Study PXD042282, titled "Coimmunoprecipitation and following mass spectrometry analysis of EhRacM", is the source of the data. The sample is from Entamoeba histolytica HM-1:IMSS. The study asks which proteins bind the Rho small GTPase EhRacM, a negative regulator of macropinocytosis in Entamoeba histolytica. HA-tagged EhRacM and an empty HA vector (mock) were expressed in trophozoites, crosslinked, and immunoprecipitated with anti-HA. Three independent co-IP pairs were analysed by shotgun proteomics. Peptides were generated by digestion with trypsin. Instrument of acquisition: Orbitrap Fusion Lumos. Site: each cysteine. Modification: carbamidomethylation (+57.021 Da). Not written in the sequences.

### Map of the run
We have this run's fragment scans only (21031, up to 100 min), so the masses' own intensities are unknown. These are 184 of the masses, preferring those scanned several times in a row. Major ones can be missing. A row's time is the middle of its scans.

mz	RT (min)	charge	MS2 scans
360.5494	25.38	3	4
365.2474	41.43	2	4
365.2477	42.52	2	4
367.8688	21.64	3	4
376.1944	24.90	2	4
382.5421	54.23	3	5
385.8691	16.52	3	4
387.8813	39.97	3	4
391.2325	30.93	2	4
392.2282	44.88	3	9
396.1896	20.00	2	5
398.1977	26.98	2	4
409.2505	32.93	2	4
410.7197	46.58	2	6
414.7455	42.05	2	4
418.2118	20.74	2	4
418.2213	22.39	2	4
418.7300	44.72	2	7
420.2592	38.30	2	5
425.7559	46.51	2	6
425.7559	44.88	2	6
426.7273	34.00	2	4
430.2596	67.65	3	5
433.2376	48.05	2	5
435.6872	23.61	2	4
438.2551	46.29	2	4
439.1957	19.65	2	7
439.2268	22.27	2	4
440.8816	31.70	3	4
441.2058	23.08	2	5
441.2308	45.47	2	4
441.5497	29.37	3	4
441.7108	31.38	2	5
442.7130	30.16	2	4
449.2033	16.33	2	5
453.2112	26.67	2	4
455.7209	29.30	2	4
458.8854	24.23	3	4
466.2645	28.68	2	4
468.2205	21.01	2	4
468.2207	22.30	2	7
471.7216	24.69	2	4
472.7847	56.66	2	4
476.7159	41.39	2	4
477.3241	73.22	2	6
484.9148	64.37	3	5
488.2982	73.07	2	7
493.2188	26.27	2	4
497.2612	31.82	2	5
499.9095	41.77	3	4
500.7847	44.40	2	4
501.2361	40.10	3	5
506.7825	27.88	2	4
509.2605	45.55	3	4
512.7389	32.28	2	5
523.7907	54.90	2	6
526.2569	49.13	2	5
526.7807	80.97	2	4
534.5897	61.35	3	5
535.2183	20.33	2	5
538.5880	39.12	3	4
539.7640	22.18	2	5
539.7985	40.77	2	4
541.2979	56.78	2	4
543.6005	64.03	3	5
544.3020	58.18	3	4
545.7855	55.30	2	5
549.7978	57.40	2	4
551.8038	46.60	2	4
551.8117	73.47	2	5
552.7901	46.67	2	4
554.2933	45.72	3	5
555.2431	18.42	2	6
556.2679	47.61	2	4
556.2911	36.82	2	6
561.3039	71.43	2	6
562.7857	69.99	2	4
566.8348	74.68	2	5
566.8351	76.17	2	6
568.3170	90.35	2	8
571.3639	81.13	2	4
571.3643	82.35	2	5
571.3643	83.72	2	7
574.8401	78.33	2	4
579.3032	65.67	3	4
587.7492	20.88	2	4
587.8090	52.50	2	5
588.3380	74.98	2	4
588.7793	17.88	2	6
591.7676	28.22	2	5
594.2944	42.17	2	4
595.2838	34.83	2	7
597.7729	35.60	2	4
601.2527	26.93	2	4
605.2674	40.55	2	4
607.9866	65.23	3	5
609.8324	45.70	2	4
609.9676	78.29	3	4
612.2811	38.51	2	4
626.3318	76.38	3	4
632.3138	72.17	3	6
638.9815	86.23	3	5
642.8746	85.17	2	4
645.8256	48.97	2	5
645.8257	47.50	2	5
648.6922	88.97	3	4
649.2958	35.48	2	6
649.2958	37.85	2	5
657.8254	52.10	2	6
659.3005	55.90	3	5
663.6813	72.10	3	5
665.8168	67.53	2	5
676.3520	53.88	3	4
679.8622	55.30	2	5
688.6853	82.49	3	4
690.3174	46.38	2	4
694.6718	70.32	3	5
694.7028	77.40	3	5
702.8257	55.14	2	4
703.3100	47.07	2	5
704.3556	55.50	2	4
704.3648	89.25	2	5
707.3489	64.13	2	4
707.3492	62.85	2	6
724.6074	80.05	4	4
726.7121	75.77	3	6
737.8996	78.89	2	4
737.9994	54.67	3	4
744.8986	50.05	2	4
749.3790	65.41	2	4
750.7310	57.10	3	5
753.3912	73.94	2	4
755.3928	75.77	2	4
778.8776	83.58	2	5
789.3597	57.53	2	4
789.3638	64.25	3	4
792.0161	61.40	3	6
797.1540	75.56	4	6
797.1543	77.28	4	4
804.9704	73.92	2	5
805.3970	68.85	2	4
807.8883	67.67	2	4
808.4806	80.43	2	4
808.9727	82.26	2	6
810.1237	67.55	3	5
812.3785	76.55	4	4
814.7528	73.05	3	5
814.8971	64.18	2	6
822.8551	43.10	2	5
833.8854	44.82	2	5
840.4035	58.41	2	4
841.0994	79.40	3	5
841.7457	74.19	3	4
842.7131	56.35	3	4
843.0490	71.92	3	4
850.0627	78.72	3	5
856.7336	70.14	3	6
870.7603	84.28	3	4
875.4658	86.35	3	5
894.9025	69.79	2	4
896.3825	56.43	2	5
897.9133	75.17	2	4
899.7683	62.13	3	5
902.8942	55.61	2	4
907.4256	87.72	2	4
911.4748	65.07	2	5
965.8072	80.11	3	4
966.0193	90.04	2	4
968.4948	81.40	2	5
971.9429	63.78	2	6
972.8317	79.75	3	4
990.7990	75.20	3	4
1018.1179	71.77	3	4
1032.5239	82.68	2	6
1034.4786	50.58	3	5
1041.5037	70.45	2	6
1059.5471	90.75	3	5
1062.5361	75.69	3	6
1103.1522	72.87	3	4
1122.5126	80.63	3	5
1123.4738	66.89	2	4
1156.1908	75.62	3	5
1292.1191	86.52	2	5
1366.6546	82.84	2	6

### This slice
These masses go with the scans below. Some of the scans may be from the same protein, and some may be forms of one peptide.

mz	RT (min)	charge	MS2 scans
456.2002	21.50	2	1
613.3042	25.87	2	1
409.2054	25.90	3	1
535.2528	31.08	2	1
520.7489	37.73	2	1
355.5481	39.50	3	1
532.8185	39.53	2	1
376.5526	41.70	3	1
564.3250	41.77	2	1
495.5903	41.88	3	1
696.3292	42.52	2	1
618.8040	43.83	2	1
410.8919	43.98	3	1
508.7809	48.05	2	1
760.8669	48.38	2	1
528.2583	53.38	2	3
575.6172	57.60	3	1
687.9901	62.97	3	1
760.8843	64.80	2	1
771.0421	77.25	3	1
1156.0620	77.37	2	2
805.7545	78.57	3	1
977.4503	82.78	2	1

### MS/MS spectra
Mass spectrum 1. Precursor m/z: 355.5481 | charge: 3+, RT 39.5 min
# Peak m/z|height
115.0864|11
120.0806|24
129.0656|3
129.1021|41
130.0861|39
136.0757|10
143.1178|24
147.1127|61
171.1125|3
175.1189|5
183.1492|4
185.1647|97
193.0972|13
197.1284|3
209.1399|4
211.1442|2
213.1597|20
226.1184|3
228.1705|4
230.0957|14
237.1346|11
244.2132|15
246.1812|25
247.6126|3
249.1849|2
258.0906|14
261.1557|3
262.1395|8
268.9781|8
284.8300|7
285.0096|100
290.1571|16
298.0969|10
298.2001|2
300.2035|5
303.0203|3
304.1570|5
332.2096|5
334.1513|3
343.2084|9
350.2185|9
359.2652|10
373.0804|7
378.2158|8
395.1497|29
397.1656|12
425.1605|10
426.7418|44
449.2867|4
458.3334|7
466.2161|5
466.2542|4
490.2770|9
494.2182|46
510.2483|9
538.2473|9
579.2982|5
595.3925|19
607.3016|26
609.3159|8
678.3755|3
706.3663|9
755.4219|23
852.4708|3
Labelled peaks:
ion	m/z
y1	147.1127
y2	246.1812
y3	359.2652
y4	458.3334
y5	595.3925
y5 2+	298.2001
y6	755.4219
y6 2+	378.2158
y7	852.4708
y7 2+	426.7418
y7 3+	284.8300
b2	213.1597
b5	607.3016
b5 2+	304.1570
b6	706.3663
y1-H2O	129.1021
y1-NH3	130.0861
y2-H2O	228.1705
a2	185.1647
a6	678.3755
int(LP-CO)	183.1492
int(HV-CO)	209.1399
int(LP)	211.1442
int(PC-CO)	230.0957
int(HV)	237.1346
int(PC)	258.0906
int(CH)	298.0969
int(HVI)	350.2185
int(PCH)	395.1497
int(CHV)	397.1656
int(HVIV)	449.2867
int(PCHV)	494.2182
int(CHVI)	510.2483
Interpretation: VLPCHVIVK
Confidence: confident, 99%
Protein: DNA/RNA-binding protein Alba-like domain-containing protein (EHI_006070, C4M2P1)

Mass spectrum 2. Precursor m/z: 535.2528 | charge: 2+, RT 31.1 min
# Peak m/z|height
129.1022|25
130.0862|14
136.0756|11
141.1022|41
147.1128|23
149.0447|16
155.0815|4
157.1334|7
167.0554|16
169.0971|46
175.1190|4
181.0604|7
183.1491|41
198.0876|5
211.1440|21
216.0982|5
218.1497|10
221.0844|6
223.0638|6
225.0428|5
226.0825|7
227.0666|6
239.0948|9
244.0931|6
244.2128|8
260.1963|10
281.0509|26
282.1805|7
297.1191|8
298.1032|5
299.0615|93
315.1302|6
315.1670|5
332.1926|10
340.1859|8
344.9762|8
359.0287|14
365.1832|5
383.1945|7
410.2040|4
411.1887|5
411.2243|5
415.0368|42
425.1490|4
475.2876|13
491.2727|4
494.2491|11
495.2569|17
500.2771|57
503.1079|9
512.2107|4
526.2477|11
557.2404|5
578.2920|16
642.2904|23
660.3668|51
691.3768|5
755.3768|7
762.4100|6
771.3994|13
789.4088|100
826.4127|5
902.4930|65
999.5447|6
Labelled peaks:
ion	m/z
y1	147.1128
y2	218.1497
y3	332.1926
y4	495.2569
y5	642.2904
y6	755.3768
y7	826.4127
b2	244.0931
b3	315.1302
y1-H2O	129.1022
y1-NH3	130.0862
y3-NH3	315.1670
y5-CH4SO	578.2920
y6-CH4SO	691.3768
y7-CH4SO	762.4100
b2-H2O	226.0825
b2-NH3	227.0666
b3-H2O	297.1191
b3-NH3	298.1032
b4-H2O	410.2040
b4-NH3	411.1887
b5-H2O	557.2404
a2	216.0982
precursor-H2O 2+	526.2477
Y immonium	136.0756
Interpretation: QDAIM(+15.99)YNAK
Confidence: confident, 99%
Protein: Coatomer subunit beta' (EHI_004590, A0A8U0WQ02)
Apparently also in the isolation window: APIEGQSQLK, charge 2, m/z 535.80; its peaks: b2 169.0971, y2 260.1963, b3 282.1805, b4 411.2243, y4 475.2876, y6 660.3668, y7 789.4088, y8 902.4930, y9 999.5447

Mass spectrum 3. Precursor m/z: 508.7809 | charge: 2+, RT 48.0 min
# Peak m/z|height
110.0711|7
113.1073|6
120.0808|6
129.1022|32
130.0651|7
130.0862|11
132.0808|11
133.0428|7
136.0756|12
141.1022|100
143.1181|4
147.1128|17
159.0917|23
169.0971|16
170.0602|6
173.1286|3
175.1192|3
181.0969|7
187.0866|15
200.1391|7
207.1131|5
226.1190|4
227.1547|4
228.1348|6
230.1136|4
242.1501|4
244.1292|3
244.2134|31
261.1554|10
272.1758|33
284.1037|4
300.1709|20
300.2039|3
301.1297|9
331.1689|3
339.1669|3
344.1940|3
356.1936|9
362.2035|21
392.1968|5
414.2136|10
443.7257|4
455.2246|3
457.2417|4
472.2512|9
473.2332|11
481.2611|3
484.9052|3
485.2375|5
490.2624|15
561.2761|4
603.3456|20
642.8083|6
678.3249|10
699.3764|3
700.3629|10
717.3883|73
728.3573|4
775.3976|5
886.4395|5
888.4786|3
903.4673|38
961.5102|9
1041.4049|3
Labelled peaks:
ion	m/z
y1	147.1128
y2	261.1554
y3	362.2035
y4	490.2624
y5	603.3456
y6	717.3883
y7	903.4673
b2	300.1709
b3	414.2136
y1-H2O	129.1022
y1-NH3	130.0862
y2-NH3	244.1292
y3-H2O	344.1940
y4-H2O	472.2512
y4-NH3	473.2332
y6-H2O	699.3764
y6-NH3	700.3629
y7-NH3	886.4395
y7-NH3 2+	443.7257
a2	272.1758
int(NI-CO)	200.1391
int(NI)	228.1348
int(QT)	230.1136
int(IQ)	242.1501
int(WN)	301.1297
int(NIQ)	356.1936
int(NIQT)	457.2417
W immonium	159.0917
Interpretation: IWNIQTNK
Confidence: confident, 99%
Protein: Coatomer subunit beta' (EHI_004590, A0A8U0WQ02)

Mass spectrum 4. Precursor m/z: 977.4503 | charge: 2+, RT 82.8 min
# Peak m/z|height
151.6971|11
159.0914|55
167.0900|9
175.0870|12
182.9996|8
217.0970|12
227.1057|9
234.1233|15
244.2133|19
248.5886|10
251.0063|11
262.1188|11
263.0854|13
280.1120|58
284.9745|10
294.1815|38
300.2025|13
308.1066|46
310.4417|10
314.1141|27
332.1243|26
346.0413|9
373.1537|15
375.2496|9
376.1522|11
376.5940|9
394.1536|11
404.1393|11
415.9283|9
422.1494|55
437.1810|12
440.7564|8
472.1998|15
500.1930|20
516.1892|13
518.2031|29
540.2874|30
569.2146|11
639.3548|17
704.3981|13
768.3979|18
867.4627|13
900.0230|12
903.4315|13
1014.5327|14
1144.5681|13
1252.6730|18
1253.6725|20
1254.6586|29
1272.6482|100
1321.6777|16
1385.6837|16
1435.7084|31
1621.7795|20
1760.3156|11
Labelled peaks:
ion	m/z
y2	294.1815
y4	540.2874
y5	639.3548
y6	768.3979
y7	867.4627
y8	1014.5327
y11	1385.6837
b2	308.1066
b3	422.1494
b4	569.2146
y6-CH4SO	704.3981
y11-CH4SO	1321.6777
b3-H2O	404.1393
a2	280.1120
a3	394.1536
int(EVM(+15.99))	376.1522
Interpretation: CFNFEQNFVEVM(+15.99)VFK
Confidence: confident, 99%
Protein: Coatomer subunit beta' (EHI_004590, A0A8U0WQ02)

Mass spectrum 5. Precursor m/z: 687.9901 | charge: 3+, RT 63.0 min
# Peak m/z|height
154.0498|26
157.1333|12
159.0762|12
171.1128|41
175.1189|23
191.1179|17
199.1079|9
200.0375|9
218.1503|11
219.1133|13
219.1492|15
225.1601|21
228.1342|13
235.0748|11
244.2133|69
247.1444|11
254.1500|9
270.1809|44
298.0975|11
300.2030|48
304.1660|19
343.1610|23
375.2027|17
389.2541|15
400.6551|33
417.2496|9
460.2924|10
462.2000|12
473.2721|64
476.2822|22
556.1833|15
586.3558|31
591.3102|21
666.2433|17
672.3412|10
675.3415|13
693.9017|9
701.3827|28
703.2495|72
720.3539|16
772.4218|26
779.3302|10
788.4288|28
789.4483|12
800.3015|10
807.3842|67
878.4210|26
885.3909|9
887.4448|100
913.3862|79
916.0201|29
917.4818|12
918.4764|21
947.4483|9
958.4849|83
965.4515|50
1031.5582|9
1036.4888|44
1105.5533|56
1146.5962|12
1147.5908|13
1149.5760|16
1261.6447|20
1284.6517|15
Labelled peaks:
ion	m/z
y1	175.1189
y3	389.2541
y4	476.2822
y5	591.3102
y6	720.3539
y7	807.3842
y8	878.4210
y9	965.4515
y10	1036.4888
y11	1149.5760
b2	298.0975
b4	556.1833
b5	703.2495
b6	800.3015
b6 2+	400.6551
b7	913.3862
y9-H2O	947.4483
a7	885.3909
Interpretation: CHEEFPIIASASEDSTIR
Confidence: confident, 99%
Protein: Coatomer subunit beta' (EHI_004590, A0A8U0WQ02)
Apparently also in the isolation window: IGVFANADLPSAAK, charge 2, m/z 687.38; its peaks: b2 171.1128, y2 218.1503, b3 270.1809, b4 417.2496, y5 473.2721, y6 586.3558, y7 701.3827, y8 772.4218

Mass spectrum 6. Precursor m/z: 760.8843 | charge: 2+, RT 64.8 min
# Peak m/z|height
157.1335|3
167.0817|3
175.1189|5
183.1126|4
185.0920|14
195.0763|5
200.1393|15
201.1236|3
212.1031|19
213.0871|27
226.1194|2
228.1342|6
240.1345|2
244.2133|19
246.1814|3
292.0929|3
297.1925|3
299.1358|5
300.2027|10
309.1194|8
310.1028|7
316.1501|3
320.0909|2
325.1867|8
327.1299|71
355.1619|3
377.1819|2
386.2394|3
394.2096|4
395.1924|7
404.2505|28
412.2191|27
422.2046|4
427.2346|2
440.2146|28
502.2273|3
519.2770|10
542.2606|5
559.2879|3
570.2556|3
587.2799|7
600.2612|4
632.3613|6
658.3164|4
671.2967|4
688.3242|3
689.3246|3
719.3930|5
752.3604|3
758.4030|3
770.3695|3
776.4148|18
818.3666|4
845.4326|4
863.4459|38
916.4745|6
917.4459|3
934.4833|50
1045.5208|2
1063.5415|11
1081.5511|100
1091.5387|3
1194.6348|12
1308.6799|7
Labelled peaks:
ion	m/z
y2	246.1814
y4	404.2505
y5	519.2770
y6	632.3613
y7	719.3930
y8	776.4148
y9	863.4459
y10	934.4833
y11	1081.5511
y12	1194.6348
y13	1308.6799
b2	213.0871
b3	327.1299
b4	440.2146
b5	587.2799
b6	658.3164
y4-H2O	386.2394
y8-H2O	758.4030
y9-H2O	845.4326
y10-H2O	916.4745
y11-H2O	1063.5415
b2-H2O	195.0763
b3-H2O	309.1194
b3-NH3	310.1028
b4-H2O	422.2046
b5-NH3	570.2556
a2	185.0920
a3	299.1358
a4	412.2191
a5	559.2879
int(SL-H2O)	183.1126
int(NI-CO)	200.1393
int(SL)	201.1236
int(PN)	212.1031
int(NI)	228.1342
int(SLD)	316.1501
int(PNI)	325.1867
Interpretation: DPNIFASGSLDGTVK
Confidence: confident, 99%
Protein: Coatomer subunit beta' (EHI_004590, A0A8U0WQ02)

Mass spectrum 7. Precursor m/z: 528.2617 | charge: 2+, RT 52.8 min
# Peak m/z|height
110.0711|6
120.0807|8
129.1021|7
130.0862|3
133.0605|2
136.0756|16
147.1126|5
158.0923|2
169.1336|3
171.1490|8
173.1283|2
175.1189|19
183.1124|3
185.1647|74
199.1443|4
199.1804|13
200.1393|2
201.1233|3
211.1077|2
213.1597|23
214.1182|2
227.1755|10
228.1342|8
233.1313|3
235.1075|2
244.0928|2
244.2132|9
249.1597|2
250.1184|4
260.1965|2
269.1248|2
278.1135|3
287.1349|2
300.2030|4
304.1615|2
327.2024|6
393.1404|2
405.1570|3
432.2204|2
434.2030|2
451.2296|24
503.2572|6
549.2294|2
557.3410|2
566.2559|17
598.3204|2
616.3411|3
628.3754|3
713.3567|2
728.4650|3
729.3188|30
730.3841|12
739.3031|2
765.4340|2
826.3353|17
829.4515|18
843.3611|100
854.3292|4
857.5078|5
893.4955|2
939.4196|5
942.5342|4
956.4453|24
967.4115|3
Labelled peaks:
ion	m/z
y1	175.1189
y2	304.1615
y3	451.2296
y4	566.2559
y5	729.3188
y6	843.3611
y7	956.4453
b2	213.1597
b3	327.2024
y1-NH3	158.0923
y2-NH3	287.1349
y3-NH3	434.2030
y4-NH3	549.2294
y6-NH3	826.3353
y7-NH3	939.4196
a2	185.1647
int(LN-CO)	200.1393
int(LN)	228.1342
int(NY-CO)	250.1184
int(NY)	278.1135
int(NYD)	393.1404
F immonium	120.0807
Y immonium	136.0756
Interpretation: VLNYDFER
Confidence: confident, 99%
Protein: Coatomer subunit beta' (EHI_004590, A0A8U0WQ02)

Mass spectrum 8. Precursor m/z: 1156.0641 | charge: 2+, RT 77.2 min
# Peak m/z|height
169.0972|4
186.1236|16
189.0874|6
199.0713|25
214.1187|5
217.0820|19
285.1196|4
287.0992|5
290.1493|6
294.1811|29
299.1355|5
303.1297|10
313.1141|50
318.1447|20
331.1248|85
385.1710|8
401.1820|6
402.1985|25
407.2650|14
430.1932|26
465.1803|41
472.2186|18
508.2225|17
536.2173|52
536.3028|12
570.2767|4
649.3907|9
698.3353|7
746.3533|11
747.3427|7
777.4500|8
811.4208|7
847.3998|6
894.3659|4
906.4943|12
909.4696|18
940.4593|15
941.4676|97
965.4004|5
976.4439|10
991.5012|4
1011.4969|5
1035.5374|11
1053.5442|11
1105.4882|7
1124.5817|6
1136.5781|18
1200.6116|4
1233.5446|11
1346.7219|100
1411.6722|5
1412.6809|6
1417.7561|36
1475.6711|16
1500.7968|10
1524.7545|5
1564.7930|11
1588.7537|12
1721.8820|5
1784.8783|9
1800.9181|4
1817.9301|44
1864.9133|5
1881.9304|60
Labelled peaks:
ion	m/z
y2	294.1811
y3	407.2650
y4	536.3028
y5	649.3907
y6	777.4500
y7	906.4943
y8	1035.5374
y9	1136.5781
y11	1346.7219
y12	1417.7561
y13	1564.7930
y15	1784.8783
y16	1881.9304
y16 2+	941.4676
b2	217.0820
b3	331.1248
b4	430.1932
b8	894.3659
b9	965.4004
y13-CH4SO	1500.7968
y16-CH4SO	1817.9301
y16-NH3	1864.9133
y16-CH4SO 2+	909.4696
b2-H2O	199.0713
b3-H2O	313.1141
a2	189.0874
a3	303.1297
a4	402.1985
int(AP)	169.0972
int(NV-CO)	186.1236
int(NV)	214.1187
int(PGY)	318.1447
int(PGYM(+15.99))	465.1803
int(PGYM(+15.99)A)	536.2173
int(PLTEE)	570.2767
int(PLTEEQ)	698.3353
Interpretation: DTNVPGYM(+15.99)APLTEEQLEIFK
Confidence: confident, 99%
Protein: DNA/RNA-binding protein Alba-like domain-containing protein (EHI_006070, C4M2P1)

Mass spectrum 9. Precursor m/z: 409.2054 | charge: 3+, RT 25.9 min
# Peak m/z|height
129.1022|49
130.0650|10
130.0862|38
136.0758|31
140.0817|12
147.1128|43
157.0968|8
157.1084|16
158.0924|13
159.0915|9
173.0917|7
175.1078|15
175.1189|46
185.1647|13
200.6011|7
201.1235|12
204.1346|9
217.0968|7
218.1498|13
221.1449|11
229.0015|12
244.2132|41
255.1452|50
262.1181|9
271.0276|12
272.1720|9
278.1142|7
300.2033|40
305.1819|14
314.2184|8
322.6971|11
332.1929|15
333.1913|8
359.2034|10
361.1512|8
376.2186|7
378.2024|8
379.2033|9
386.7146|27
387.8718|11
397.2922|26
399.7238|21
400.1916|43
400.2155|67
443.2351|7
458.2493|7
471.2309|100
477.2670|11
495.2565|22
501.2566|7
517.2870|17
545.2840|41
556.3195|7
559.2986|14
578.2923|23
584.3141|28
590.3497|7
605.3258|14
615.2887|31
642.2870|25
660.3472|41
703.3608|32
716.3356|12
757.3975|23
Compared with scan 2, the neutral mass is about 156.10 Da heavier. Shared peaks include that scan's y1, y2, y3, y4 and y5. Moved by the same mass: scan 2's b2 to 400.1916 (b3 here), b3 to 471.2309 (b4 here).
Labelled peaks:
ion	m/z
y1	147.1128
y2	218.1498
y3	332.1929
y4	495.2565
y5	642.2870
b3	400.1916
b3 2+	200.6011
b4	471.2309
b5	584.3141
y1-H2O	129.1022
y1-NH3	130.0862
y2-NH3	201.1235
y5-CH4SO	578.2923
a4	443.2351
a5	556.3195
precursor-CH4SO 3+	387.8718
Y immonium	136.0758
Interpretation: RQDAIM(+15.99)YNAK
Confidence: confident, 99%
Protein: Coatomer subunit beta' (EHI_004590, A0A8U0WQ02)

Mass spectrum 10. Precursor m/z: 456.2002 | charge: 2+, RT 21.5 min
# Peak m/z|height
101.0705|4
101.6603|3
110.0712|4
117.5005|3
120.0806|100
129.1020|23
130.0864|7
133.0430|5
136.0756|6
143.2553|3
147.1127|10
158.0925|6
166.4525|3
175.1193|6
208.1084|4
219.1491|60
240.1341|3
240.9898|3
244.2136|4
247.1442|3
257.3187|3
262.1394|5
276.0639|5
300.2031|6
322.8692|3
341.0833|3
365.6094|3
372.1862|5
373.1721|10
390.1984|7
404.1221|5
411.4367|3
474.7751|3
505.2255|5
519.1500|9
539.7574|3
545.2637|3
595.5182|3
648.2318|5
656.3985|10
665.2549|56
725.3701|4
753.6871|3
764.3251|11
Labelled peaks:
ion	m/z
y1	147.1127
y2	262.1394
y3	390.1984
y4	505.2255
y5	665.2549
y6	764.3251
b2	247.1442
y1-H2O	129.1020
y1-NH3	130.0864
y3-H2O	372.1862
y3-NH3	373.1721
y5-NH3	648.2318
a2	219.1491
int(CD)	276.0639
int(CDQ)	404.1221
int(CDQD)	519.1500
Q immonium	101.0705
F immonium	120.0806
C(cam) immonium	133.0430
Interpretation: FVCDQDK
Confidence: confident, 99%
Protein: DNA/RNA-binding protein Alba-like domain-containing protein (EHI_006070, C4M2P1)

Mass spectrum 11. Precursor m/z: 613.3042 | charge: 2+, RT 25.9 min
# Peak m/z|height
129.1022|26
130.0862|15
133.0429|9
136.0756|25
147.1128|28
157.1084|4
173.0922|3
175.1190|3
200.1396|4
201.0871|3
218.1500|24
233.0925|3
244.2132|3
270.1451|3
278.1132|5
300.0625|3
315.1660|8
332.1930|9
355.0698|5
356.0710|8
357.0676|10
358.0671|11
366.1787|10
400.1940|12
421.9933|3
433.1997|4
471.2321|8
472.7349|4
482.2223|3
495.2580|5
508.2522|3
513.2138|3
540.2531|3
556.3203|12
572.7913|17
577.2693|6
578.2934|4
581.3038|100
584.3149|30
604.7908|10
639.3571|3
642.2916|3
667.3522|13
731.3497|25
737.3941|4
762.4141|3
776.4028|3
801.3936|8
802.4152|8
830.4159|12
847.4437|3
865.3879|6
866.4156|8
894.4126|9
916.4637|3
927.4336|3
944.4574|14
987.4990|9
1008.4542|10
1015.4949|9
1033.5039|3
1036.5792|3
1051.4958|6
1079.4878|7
Same neutral mass as scan 9, at another charge and at about the same time. Recurring here: that scan's b3, b4, b5, y1, y2, y3, y4 and y5.
Labelled peaks:
ion	m/z
y1	147.1128
y2	218.1500
y3	332.1930
y4	495.2580
y5	642.2916
b3	400.1940
b4	471.2321
b5	584.3149
b6	731.3497
b6 2+	366.1787
b7	894.4126
b8	1008.4542
b9	1079.4878
b9 2+	540.2531
y1-H2O	129.1022
y1-NH3	130.0862
y2-H2O	200.1396
y3-NH3	315.1660
y5-CH4SO	578.2934
y7-CH4SO	762.4141
y9-H2O	1051.4958
b6-CH4SO	667.3522
b7-CH4SO	830.4159
b8-CH4SO	944.4574
b9-CH4SO	1015.4949
a5	556.3203
a7	866.4156
precursor-CH4SO 2+	581.3038
precursor-NH3 2+	604.7908
Y immonium	136.0756
Interpretation: RQDAIM(+15.99)YNAK
Confidence: confident, 99%
Protein: Coatomer subunit beta' (EHI_004590, A0A8U0WQ02)

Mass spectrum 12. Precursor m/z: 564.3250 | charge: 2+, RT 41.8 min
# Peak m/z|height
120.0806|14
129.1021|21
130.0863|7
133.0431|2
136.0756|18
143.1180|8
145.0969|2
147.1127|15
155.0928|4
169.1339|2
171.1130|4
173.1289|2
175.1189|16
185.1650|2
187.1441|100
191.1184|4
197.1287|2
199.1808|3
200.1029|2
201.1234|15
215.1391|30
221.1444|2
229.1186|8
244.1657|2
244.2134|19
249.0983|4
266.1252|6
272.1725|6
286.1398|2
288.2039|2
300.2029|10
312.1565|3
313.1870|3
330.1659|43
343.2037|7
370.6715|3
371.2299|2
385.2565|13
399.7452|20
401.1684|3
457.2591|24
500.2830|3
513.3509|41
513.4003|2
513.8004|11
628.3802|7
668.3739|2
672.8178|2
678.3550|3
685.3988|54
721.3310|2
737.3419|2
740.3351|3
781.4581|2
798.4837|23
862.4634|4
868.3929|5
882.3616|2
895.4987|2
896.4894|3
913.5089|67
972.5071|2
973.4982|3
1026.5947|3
Labelled peaks:
ion	m/z
y1	175.1189
y2	288.2039
y3	385.2565
y4	513.3509
y5	628.3802
y6	685.3988
y6 2+	343.2037
y7	798.4837
y7 2+	399.7452
y8	913.5089
y8 2+	457.2591
y9	1026.5947
y9 2+	513.8004
b2	215.1391
b3	330.1659
y6-NH3	668.3739
y7-NH3	781.4581
y8-H2O	895.4987
y8-NH3	896.4894
b2-H2O	197.1287
b3-H2O	312.1565
a2	187.1441
int(IG-CO)	143.1180
int(IG)	171.1130
int(LD-CO)	201.1234
int(LD)	229.1186
int(DIG)	286.1398
int(DIGD)	401.1684
Interpretation: TLDIGDKPIR
Confidence: confident, 99%
Protein: Coatomer subunit beta' (EHI_004590, A0A8U0WQ02)

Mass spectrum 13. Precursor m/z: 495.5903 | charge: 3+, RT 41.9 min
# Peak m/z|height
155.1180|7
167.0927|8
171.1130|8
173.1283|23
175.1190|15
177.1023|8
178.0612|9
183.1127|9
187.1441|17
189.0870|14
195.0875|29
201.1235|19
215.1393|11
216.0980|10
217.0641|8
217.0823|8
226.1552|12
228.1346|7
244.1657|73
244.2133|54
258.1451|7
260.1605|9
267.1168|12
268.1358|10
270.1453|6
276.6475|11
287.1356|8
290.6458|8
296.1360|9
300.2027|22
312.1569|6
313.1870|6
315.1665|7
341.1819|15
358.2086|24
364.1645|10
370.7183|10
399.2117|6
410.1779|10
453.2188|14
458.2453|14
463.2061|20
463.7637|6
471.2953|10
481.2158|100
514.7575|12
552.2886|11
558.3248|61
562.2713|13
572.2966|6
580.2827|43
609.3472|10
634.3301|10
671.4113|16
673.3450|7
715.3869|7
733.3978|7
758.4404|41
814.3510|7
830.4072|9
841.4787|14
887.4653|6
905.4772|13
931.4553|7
Labelled peaks:
ion	m/z
y2	244.1657
y3	358.2086
y4	471.2953
y5	558.3248
y6	671.4113
y7	758.4404
y8	905.4772
b2	195.0875
b3	296.1360
b4	410.1779
b5	481.2158
b6	580.2827
b6 2+	290.6458
b7 2+	364.1645
b8	814.3510
y2-H2O	226.1552
y3-NH3	341.1819
y7-H2O 2+	370.7183
y8-CH4SO	841.4787
y8-H2O	887.4653
b5-H2O	463.2061
b6-H2O	562.2713
a2	167.0927
a5	453.2188
a6	552.2886
int(AV)	171.1130
int(SL-CO)	173.1283
int(SL-H2O)	183.1127
int(SL)	201.1235
int(TN)	216.0980
int(LN)	228.1346
int(TNA)	287.1356
int(SLN)	315.1665
Interpretation: GHTNAVM(+15.99)SLSLNPK
Confidence: confident, 99%
Protein: Coatomer subunit beta' (EHI_004590, A0A8U0WQ02)

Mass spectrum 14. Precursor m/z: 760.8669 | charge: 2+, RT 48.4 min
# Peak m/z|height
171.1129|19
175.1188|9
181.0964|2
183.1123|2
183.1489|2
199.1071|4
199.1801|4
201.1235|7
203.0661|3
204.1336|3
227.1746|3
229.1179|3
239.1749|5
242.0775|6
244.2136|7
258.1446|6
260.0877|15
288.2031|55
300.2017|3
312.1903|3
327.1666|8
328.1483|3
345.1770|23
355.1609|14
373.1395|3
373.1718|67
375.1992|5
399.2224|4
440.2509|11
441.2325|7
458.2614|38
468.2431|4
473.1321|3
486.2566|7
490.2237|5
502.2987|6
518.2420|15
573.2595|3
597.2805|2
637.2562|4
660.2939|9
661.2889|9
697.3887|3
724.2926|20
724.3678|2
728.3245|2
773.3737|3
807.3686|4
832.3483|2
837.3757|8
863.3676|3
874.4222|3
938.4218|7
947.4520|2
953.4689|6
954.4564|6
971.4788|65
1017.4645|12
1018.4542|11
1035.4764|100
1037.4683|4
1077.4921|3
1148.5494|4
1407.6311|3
Labelled peaks:
ion	m/z
y2	204.1336
y4	375.1992
y5	490.2237
y6	637.2562
y7	724.2926
y8	837.3757
y9	938.4218
y10	1035.4764
y10 2+	518.2420
y11	1148.5494
y14	1407.6311
b2	171.1129
b3	258.1446
b4	373.1718
b5	486.2566
y6-CH4SO	573.2595
y7-CH4SO	660.2939
y8-CH4SO	773.3737
y9-CH4SO	874.4222
y10-CH4SO	971.4788
y10-H2O	1017.4645
y10-NH3	1018.4542
b4-H2O	355.1609
b5-H2O	468.2431
a4	345.1770
a5	458.2614
int(PT-H2O)	181.0964
int(IS-H2O)	183.1123
int(PT)	199.1071
int(IS)	201.1235
int(SD)	203.0661
int(DI)	229.1179
int(GSD-H2O)	242.0775
int(GSD)	260.0877
int(IPT)	312.1903
int(PTIS)	399.2224
int(PTISM(+15.99)D)	661.2889
Interpretation: IGSDIPTISM(+15.99)DGNGK
Confidence: confident, 99%
Protein: Coatomer subunit beta' (EHI_004590, A0A8U0WQ02)

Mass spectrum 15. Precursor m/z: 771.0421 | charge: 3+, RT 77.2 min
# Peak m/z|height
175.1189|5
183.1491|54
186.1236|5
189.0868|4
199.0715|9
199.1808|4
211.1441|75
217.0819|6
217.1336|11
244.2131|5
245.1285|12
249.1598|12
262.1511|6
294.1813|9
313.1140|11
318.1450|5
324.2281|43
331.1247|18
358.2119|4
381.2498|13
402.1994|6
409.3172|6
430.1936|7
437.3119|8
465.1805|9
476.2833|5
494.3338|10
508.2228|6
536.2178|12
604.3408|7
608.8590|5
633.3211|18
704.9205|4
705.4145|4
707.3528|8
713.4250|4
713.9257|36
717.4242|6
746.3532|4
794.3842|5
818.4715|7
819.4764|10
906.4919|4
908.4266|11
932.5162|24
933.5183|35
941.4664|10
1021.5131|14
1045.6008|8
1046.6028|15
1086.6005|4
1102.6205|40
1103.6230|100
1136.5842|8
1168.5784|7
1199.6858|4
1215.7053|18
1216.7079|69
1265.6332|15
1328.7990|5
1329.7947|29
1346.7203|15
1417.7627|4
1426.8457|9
The same neutral mass as scan 8, at another charge and at about the same time. Recurring here: that scan's b3, b4, y2, y7, y9, y11, y12 and y16 2+.
Labelled peaks:
ion	m/z
y2	294.1813
y7	906.4919
y9	1136.5842
y11	1346.7203
y12	1417.7627
y16 2+	941.4664
b2	217.0819
b3	331.1247
b4	430.1936
b2-H2O	199.0715
b3-H2O	313.1140
a2	189.0868
a4	402.1994
Interpretation: DTNVPGYM(+15.99)APLTEEQLEIFK
Confidence: probable, 90%
Protein: DNA/RNA-binding protein Alba-like domain-containing protein (EHI_006070, C4M2P1)
Apparently also in the isolation window: IPIIGINTLQTISR, charge 2, m/z 769.97; its peaks: y1 175.1189, b2 211.1441, y2 262.1511, b3 324.2281, b4 437.3119, y4 476.2833, b5 494.3338, y5 604.3408, y6 717.4242, y7 818.4715, y8 932.5162, y9 1045.6008, y10 1102.6205, y11 1215.7053

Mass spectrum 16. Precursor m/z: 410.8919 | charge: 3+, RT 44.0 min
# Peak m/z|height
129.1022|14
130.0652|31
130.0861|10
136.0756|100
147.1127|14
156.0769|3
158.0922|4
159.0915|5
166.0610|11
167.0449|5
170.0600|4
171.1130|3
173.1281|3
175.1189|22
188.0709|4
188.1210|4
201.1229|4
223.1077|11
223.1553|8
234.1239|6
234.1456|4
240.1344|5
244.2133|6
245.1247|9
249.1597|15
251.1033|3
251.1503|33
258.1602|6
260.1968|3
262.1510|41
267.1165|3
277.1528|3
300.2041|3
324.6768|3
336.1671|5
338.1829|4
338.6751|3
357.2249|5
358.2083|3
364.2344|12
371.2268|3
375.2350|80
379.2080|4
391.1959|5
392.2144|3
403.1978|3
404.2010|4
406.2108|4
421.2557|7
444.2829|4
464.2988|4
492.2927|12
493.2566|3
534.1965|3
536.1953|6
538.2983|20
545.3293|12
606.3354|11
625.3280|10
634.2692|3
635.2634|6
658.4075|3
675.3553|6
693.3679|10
Labelled peaks:
ion	m/z
y1	175.1189
y2	262.1510
y3	375.2350
y3 2+	188.1210
y4	538.2983
y5	625.3280
b2	251.1503
b3	364.2344
b4	421.2557
b5	492.2927
b6	606.3354
b7	693.3679
y1-NH3	158.0922
y2-NH3	245.1247
y3-H2O	357.2249
y3-NH3	358.2083
b7-H2O	675.3553
b7-H2O 2+	338.1829
b7-NH3 2+	338.6751
a2	223.1553
a5	464.2988
int(IG)	171.1130
int(IS-CO)	173.1281
int(IS)	201.1229
int(SY-CO)	223.1077
int(YI-CO)	249.1597
int(SY)	251.1033
int(YI)	277.1528
int(HIGA)	379.2080
Y immonium	136.0756
Interpretation: IHIGANSYISR
Confidence: confident, 99%
Protein: DNA/RNA-binding protein Alba-like domain-containing protein (EHI_006070, C4M2P1)

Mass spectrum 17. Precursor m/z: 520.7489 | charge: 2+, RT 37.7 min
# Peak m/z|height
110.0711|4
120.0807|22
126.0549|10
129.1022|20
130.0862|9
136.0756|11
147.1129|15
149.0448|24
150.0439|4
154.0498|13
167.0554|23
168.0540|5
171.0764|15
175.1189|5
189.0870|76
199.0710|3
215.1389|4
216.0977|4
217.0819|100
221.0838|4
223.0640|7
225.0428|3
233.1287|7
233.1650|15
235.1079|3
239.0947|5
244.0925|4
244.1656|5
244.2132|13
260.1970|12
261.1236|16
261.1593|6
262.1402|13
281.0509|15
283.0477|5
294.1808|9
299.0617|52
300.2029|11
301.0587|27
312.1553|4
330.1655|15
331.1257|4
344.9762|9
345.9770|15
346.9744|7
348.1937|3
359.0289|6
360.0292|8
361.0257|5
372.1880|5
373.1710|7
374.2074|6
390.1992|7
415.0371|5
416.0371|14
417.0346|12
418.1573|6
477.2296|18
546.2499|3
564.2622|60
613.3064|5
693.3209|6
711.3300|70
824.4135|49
Labelled peaks:
ion	m/z
y1	147.1129
y2	262.1402
y3	390.1992
y6	711.3300
y7	824.4135
b2	217.0819
b3	330.1655
b4	477.2296
b5	564.2622
y1-H2O	129.1022
y1-NH3	130.0862
y3-H2O	372.1880
y3-NH3	373.1710
y6-H2O	693.3209
b2-H2O	199.0710
b3-H2O	312.1553
b5-H2O	546.2499
a2	189.0870
int(SQ)	216.0977
int(LF-CO)	233.1650
int(FS)	235.1079
int(QD)	244.0925
int(LF)	261.1593
int(SQD)	331.1257
int(LFS)	348.1937
int(SSQD)	418.1573
F immonium	120.0807
Interpretation: SELFSSQDK
Confidence: confident, 99%
Protein: DNA/RNA-binding protein Alba-like domain-containing protein (EHI_006070, C4M2P1)

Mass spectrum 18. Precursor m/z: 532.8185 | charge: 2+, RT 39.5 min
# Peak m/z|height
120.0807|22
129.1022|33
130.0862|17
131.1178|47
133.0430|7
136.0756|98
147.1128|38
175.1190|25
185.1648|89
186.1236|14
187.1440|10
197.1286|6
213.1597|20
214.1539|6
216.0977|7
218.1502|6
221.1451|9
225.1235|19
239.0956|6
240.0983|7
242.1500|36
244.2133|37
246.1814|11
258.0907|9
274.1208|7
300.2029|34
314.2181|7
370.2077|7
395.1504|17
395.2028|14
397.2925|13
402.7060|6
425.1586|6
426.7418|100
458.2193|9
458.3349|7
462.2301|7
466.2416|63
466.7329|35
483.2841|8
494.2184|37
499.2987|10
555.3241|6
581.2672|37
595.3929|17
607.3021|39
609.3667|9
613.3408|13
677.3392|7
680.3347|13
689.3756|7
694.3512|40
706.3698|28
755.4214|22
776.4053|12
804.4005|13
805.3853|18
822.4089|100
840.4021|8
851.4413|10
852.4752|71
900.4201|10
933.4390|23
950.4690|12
Same neutral mass as scan 1, in a different charge state and at about the same time. The peaks in common include scan 1's b6, y1, y2, y4, y5, y6, y7 and y7 2+.
Labelled peaks:
ion	m/z
y1	147.1128
y2	246.1814
y4	458.3349
y5	595.3929
y6	755.4214
y7	852.4752
y7 2+	426.7418
y8 2+	483.2841
b2	213.1597
b5	607.3021
b6	706.3698
y1-H2O	129.1022
y1-NH3	130.0862
a2	185.1648
int(PCH)	395.1504
int(PCHV)	494.2184
C(cam) immonium	133.0430
Interpretation: VLPCHVIVK
Confidence: confident, 99%
Protein: DNA/RNA-binding protein Alba-like domain-containing protein (EHI_006070, C4M2P1)
Apparently also in the isolation window: IQQLDAGYR, charge 2, m/z 532.28; its peaks: y1 175.1190, b2 242.1500, b3 370.2077, y3 395.2028, y4 466.2416, y5 581.2672, y6 694.3512, y7 822.4089, y8 950.4690

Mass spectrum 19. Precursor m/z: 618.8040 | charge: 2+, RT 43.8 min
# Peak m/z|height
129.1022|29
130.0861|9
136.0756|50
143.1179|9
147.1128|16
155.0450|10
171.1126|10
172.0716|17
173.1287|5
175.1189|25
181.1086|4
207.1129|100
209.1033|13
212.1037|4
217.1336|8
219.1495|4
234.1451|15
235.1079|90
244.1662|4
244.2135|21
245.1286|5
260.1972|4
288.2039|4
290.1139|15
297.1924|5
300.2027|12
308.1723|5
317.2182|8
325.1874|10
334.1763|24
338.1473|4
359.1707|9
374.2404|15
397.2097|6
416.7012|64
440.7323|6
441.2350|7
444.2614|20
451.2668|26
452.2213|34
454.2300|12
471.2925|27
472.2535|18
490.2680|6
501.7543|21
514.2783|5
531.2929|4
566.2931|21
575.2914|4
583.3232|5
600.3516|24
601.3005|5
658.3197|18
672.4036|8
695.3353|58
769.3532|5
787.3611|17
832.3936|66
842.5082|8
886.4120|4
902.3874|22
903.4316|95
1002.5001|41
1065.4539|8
Labelled peaks:
ion	m/z
y1	175.1189
y2	288.2039
y3	451.2668
y4	566.2931
y5	695.3353
y6	832.3936
y6 2+	416.7012
y7	903.4316
y7 2+	452.2213
y8	1002.5001
y8 2+	501.7543
y9 2+	575.2914
b2	235.1079
b3	334.1763
y7-NH3	886.4120
a2	207.1129
int(VA-CO)	143.1179
int(VA)	171.1126
int(AH-CO)	181.1086
int(AH)	209.1033
int(VAH)	308.1723
int(AHE)	338.1473
Y immonium	136.0756
Interpretation: SFVAHEDYIR
Confidence: confident, 99%
Protein: Coatomer subunit beta' (EHI_004590, A0A8U0WQ02)
Apparently also in the isolation window: GNYDEGFGYSK, charge 2, m/z 618.76; its peaks: y1 147.1128, b2 172.0716, y2 234.1451, y3 397.2097, y4 454.2300, y5 601.3005, y6 658.3197, y7 787.3611, y8 902.3874, y9 1065.4539

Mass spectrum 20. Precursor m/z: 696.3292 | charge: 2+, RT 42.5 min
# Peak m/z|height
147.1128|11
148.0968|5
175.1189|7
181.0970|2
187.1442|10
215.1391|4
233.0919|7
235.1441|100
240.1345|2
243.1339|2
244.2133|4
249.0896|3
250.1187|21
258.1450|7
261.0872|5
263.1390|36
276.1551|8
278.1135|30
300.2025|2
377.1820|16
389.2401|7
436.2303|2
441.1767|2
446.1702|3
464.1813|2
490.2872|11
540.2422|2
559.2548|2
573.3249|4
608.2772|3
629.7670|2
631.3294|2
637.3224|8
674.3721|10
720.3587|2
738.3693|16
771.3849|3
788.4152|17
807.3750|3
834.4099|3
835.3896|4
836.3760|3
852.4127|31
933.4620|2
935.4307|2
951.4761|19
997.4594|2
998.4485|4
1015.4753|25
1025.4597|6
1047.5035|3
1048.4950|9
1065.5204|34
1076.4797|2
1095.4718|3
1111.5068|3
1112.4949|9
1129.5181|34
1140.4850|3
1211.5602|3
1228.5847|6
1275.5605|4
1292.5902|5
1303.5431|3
Labelled peaks:
ion	m/z
y1	147.1128
y2	276.1551
y3	389.2401
y4	490.2872
y5	637.3224
y6	738.3693
y7	852.4127
y8	1015.4753
y9	1129.5181
y10	1292.5902
b2	263.1390
b3	377.1820
b4	540.2422
y2-H2O	258.1450
y5-CH4SO	573.3249
y6-CH4SO	674.3721
y6-H2O	720.3587
y7-CH4SO	788.4152
y7-H2O	834.4099
y7-NH3	835.3896
y8-CH4SO	951.4761
y8-H2O	997.4594
y8-NH3	998.4485
y9-CH4SO	1065.5204
y9-H2O	1111.5068
y9-NH3	1112.4949
y10-CH4SO	1228.5847
y10-NH3	1275.5605
a2	235.1441
int(TL-CO)	187.1442
int(TL)	215.1391
int(LE)	243.1339
int(TM(+15.99))	249.0896
int(YN-CO)	250.1187
int(YN)	278.1135
int(YNY)	441.1767
int(NTM(+15.99)T)	464.1813
Interpretation: VYNYNTM(+15.99)TLEK
Confidence: confident, 99%
Protein: Coatomer subunit beta' (EHI_004590, A0A8U0WQ02)

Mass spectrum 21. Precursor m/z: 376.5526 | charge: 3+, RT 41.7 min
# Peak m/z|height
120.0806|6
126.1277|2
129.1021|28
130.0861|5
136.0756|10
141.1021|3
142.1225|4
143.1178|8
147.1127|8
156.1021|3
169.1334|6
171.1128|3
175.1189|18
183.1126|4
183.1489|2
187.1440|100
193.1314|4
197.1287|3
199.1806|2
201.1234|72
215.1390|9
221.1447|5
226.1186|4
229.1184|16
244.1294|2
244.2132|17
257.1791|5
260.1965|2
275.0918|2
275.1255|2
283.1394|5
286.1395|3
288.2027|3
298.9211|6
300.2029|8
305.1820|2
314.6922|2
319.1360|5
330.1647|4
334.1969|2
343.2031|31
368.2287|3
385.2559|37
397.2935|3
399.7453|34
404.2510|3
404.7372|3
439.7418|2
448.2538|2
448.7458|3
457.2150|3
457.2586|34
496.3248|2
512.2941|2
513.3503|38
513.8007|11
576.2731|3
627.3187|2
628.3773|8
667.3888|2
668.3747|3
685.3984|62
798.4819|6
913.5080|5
The same neutral mass as scan 12, at another charge and at about the same time. Recurring here: scan 12's y5, y6, y6 2+, y7, y7 2+, y8, y8 2+ and y9 2+.
Labelled peaks:
ion	m/z
y1	175.1189
y2	288.2027
y3	385.2559
y3 2+	193.1314
y4	513.3503
y4 2+	257.1791
y5	628.3773
y5 2+	314.6922
y6	685.3984
y6 2+	343.2031
y7	798.4819
y7 2+	399.7453
y8	913.5080
y8 2+	457.2586
y9 2+	513.8007
b2	215.1390
b3	330.1647
y3-NH3	368.2287
y4-NH3	496.3248
y6-H2O	667.3888
y6-NH3	668.3747
y6-H2O 2+	334.1969
y8-H2O 2+	448.2538
y8-NH3 2+	448.7458
b2-H2O	197.1287
a2	187.1440
int(IG-CO)	143.1178
int(IG)	171.1128
int(LD-CO)	201.1234
int(LD)	229.1184
int(DK)	244.1294
int(DIG)	286.1395
Interpretation: TLDIGDKPIR
Confidence: confident, 99%
Protein: Coatomer subunit beta' (EHI_004590, A0A8U0WQ02)

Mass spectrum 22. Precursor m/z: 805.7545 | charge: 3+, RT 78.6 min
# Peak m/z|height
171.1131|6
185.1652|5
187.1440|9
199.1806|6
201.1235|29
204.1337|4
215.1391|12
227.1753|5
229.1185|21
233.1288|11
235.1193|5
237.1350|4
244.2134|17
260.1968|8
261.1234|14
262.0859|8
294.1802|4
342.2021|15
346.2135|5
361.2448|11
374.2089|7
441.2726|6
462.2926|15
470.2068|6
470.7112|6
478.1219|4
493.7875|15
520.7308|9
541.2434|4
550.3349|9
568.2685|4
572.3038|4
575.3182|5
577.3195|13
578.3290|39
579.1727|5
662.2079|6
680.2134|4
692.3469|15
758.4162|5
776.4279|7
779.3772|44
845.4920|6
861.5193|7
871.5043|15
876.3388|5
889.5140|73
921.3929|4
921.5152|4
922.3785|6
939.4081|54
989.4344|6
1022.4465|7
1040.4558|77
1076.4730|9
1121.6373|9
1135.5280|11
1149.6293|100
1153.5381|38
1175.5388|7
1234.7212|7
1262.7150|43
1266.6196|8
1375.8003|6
Labelled peaks:
ion	m/z
y2	260.1968
y3	361.2448
y4	462.2926
y5	577.3195
y6	692.3469
y7	779.3772
y8	939.4081
y8 2+	470.2068
y9	1040.4558
y9 2+	520.7308
y10	1153.5381
y11	1266.6196
b2	229.1185
b3	342.2021
b4	441.2726
b5	578.3290
b7	776.4279
b8	889.5140
b9 2+	493.7875
b10	1149.6293
b10 2+	575.3182
b11	1262.7150
b12	1375.8003
y8-H2O	921.3929
y8-NH3	922.3785
y9-H2O	1022.4465
y10-H2O	1135.5280
y10-H2O 2+	568.2685
b7-H2O	758.4162
b8-H2O	871.5043
a2	201.1235
a5	550.3349
a8	861.5193
a10	1121.6373
a11	1234.7212
int(TL-CO)	187.1440
int(II-CO)	199.1806
int(TL)	215.1391
int(II)	227.1753
int(PY-CO)	233.1288
int(HP)	235.1193
int(VH)	237.1350
int(PY)	261.1234
int(TC)	262.0859
int(LPY)	374.2089
int(CSDD)	478.1219
int(PTLPY)	572.3038
y8 2+ M+1	470.7112
Interpretation: DIIVHPTLPYILTCSDDTTIK
Confidence: confident, 99%
Protein: Coatomer subunit beta' (EHI_004590, A0A8U0WQ02)

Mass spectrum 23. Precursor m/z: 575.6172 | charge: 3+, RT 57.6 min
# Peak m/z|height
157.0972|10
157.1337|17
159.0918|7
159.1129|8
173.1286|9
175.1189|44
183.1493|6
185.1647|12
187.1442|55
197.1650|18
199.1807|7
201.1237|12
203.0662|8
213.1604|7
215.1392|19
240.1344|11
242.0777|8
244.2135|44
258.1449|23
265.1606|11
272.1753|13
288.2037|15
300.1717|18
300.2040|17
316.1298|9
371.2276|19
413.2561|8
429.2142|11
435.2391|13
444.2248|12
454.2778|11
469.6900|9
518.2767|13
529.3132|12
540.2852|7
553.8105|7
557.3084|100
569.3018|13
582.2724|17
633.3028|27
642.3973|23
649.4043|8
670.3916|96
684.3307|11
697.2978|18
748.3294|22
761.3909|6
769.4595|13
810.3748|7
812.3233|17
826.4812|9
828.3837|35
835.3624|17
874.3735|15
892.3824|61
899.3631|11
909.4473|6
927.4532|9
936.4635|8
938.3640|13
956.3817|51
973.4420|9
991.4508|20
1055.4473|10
Labelled peaks:
ion	m/z
y1	175.1189
y2	288.2037
y3	435.2391
y4	582.2724
y5	697.2978
y6	812.3233
y7	899.3631
y8	956.3817
y9	1055.4473
b2	258.1449
b3	444.2248
b4	557.3084
b5	670.3916
b6	769.4595
b7	826.4812
y4-CH4SO	518.2767
y5-CH4SO	633.3028
y6-CH4SO	748.3294
y7-CH4SO	835.3624
y8-CH4SO	892.3824
y8-H2O	938.3640
y8-H2O 2+	469.6900
y9-CH4SO	991.4508
b2-H2O	240.1344
b4-NH3	540.2852
a4	529.3132
a5	642.3973
int(VG)	157.0972
int(IV-CO)	185.1647
int(SD)	203.0662
int(IV)	213.1604
int(WI-CO)	272.1753
int(WI)	300.1717
int(EW)	316.1298
int(WII)	413.2561
int(EWI)	429.2142
W immonium	159.0918
Interpretation: KEWIIVGSDDM(+15.99)M(+15.99)IR
Confidence: confident, 99%
Protein: Coatomer subunit beta' (EHI_004590, A0A8U0WQ02)

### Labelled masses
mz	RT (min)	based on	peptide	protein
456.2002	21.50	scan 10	FVCDQDK	DNA/RNA-binding protein Alba-like domain-containing protein (C4M2P1)
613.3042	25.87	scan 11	RQDAIM(+15.99)YNAK	Coatomer subunit beta' (A0A8U0WQ02)
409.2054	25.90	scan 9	RQDAIM(+15.99)YNAK	Coatomer subunit beta' (A0A8U0WQ02)
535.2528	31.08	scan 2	QDAIM(+15.99)YNAK	Coatomer subunit beta' (A0A8U0WQ02)
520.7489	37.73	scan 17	SELFSSQDK	DNA/RNA-binding protein Alba-like domain-containing protein (C4M2P1)
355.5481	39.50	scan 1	VLPCHVIVK	DNA/RNA-binding protein Alba-like domain-containing protein (C4M2P1)
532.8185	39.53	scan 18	VLPCHVIVK	DNA/RNA-binding protein Alba-like domain-containing protein (C4M2P1)
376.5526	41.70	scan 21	TLDIGDKPIR	Coatomer subunit beta' (A0A8U0WQ02)
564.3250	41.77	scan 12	TLDIGDKPIR	Coatomer subunit beta' (A0A8U0WQ02)
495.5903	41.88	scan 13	GHTNAVM(+15.99)SLSLNPK	Coatomer subunit beta' (A0A8U0WQ02)
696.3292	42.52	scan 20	VYNYNTM(+15.99)TLEK	Coatomer subunit beta' (A0A8U0WQ02)
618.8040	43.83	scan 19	SFVAHEDYIR	Coatomer subunit beta' (A0A8U0WQ02)
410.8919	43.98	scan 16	IHIGANSYISR	DNA/RNA-binding protein Alba-like domain-containing protein (C4M2P1)
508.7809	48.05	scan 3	IWNIQTNK	Coatomer subunit beta' (A0A8U0WQ02)
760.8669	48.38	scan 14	IGSDIPTISM(+15.99)DGNGK	Coatomer subunit beta' (A0A8U0WQ02)
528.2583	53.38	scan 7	VLNYDFER	Coatomer subunit beta' (A0A8U0WQ02)
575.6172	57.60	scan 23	KEWIIVGSDDM(+15.99)M(+15.99)IR	Coatomer subunit beta' (A0A8U0WQ02)
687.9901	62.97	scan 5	CHEEFPIIASASEDSTIR	Coatomer subunit beta' (A0A8U0WQ02)
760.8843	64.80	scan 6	DPNIFASGSLDGTVK	Coatomer subunit beta' (A0A8U0WQ02)
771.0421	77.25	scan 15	DTNVPGYM(+15.99)APLTEEQLEIFK	DNA/RNA-binding protein Alba-like domain-containing protein (C4M2P1)
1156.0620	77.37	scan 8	DTNVPGYM(+15.99)APLTEEQLEIFK	DNA/RNA-binding protein Alba-like domain-containing protein (C4M2P1)
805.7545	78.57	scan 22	DIIVHPTLPYILTCSDDTTIK	Coatomer subunit beta' (A0A8U0WQ02)
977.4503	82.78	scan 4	CFNFEQNFVEVM(+15.99)VFK	Coatomer subunit beta' (A0A8U0WQ02)

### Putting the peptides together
- Scans 1, 8, 10, 15, 16, 17 and 18: 5 peptides of DNA/RNA-binding protein Alba-like domain-containing protein (EHI_006070, C4M2P1). These scans cover residues 28-38, 77-101 and 124-143 of its 223 residues.
- Scans 2, 3, 4, 5, 6, 7, 9, 11, 12, 13, 14, 19, 20, 21, 22 and 23: 14 peptides of Coatomer subunit beta' (EHI_004590, A0A8U0WQ02). These scans cover residues 51-60, 68-167, 236-261, 265-272, 296-310 and 316-325 of its 800 residues.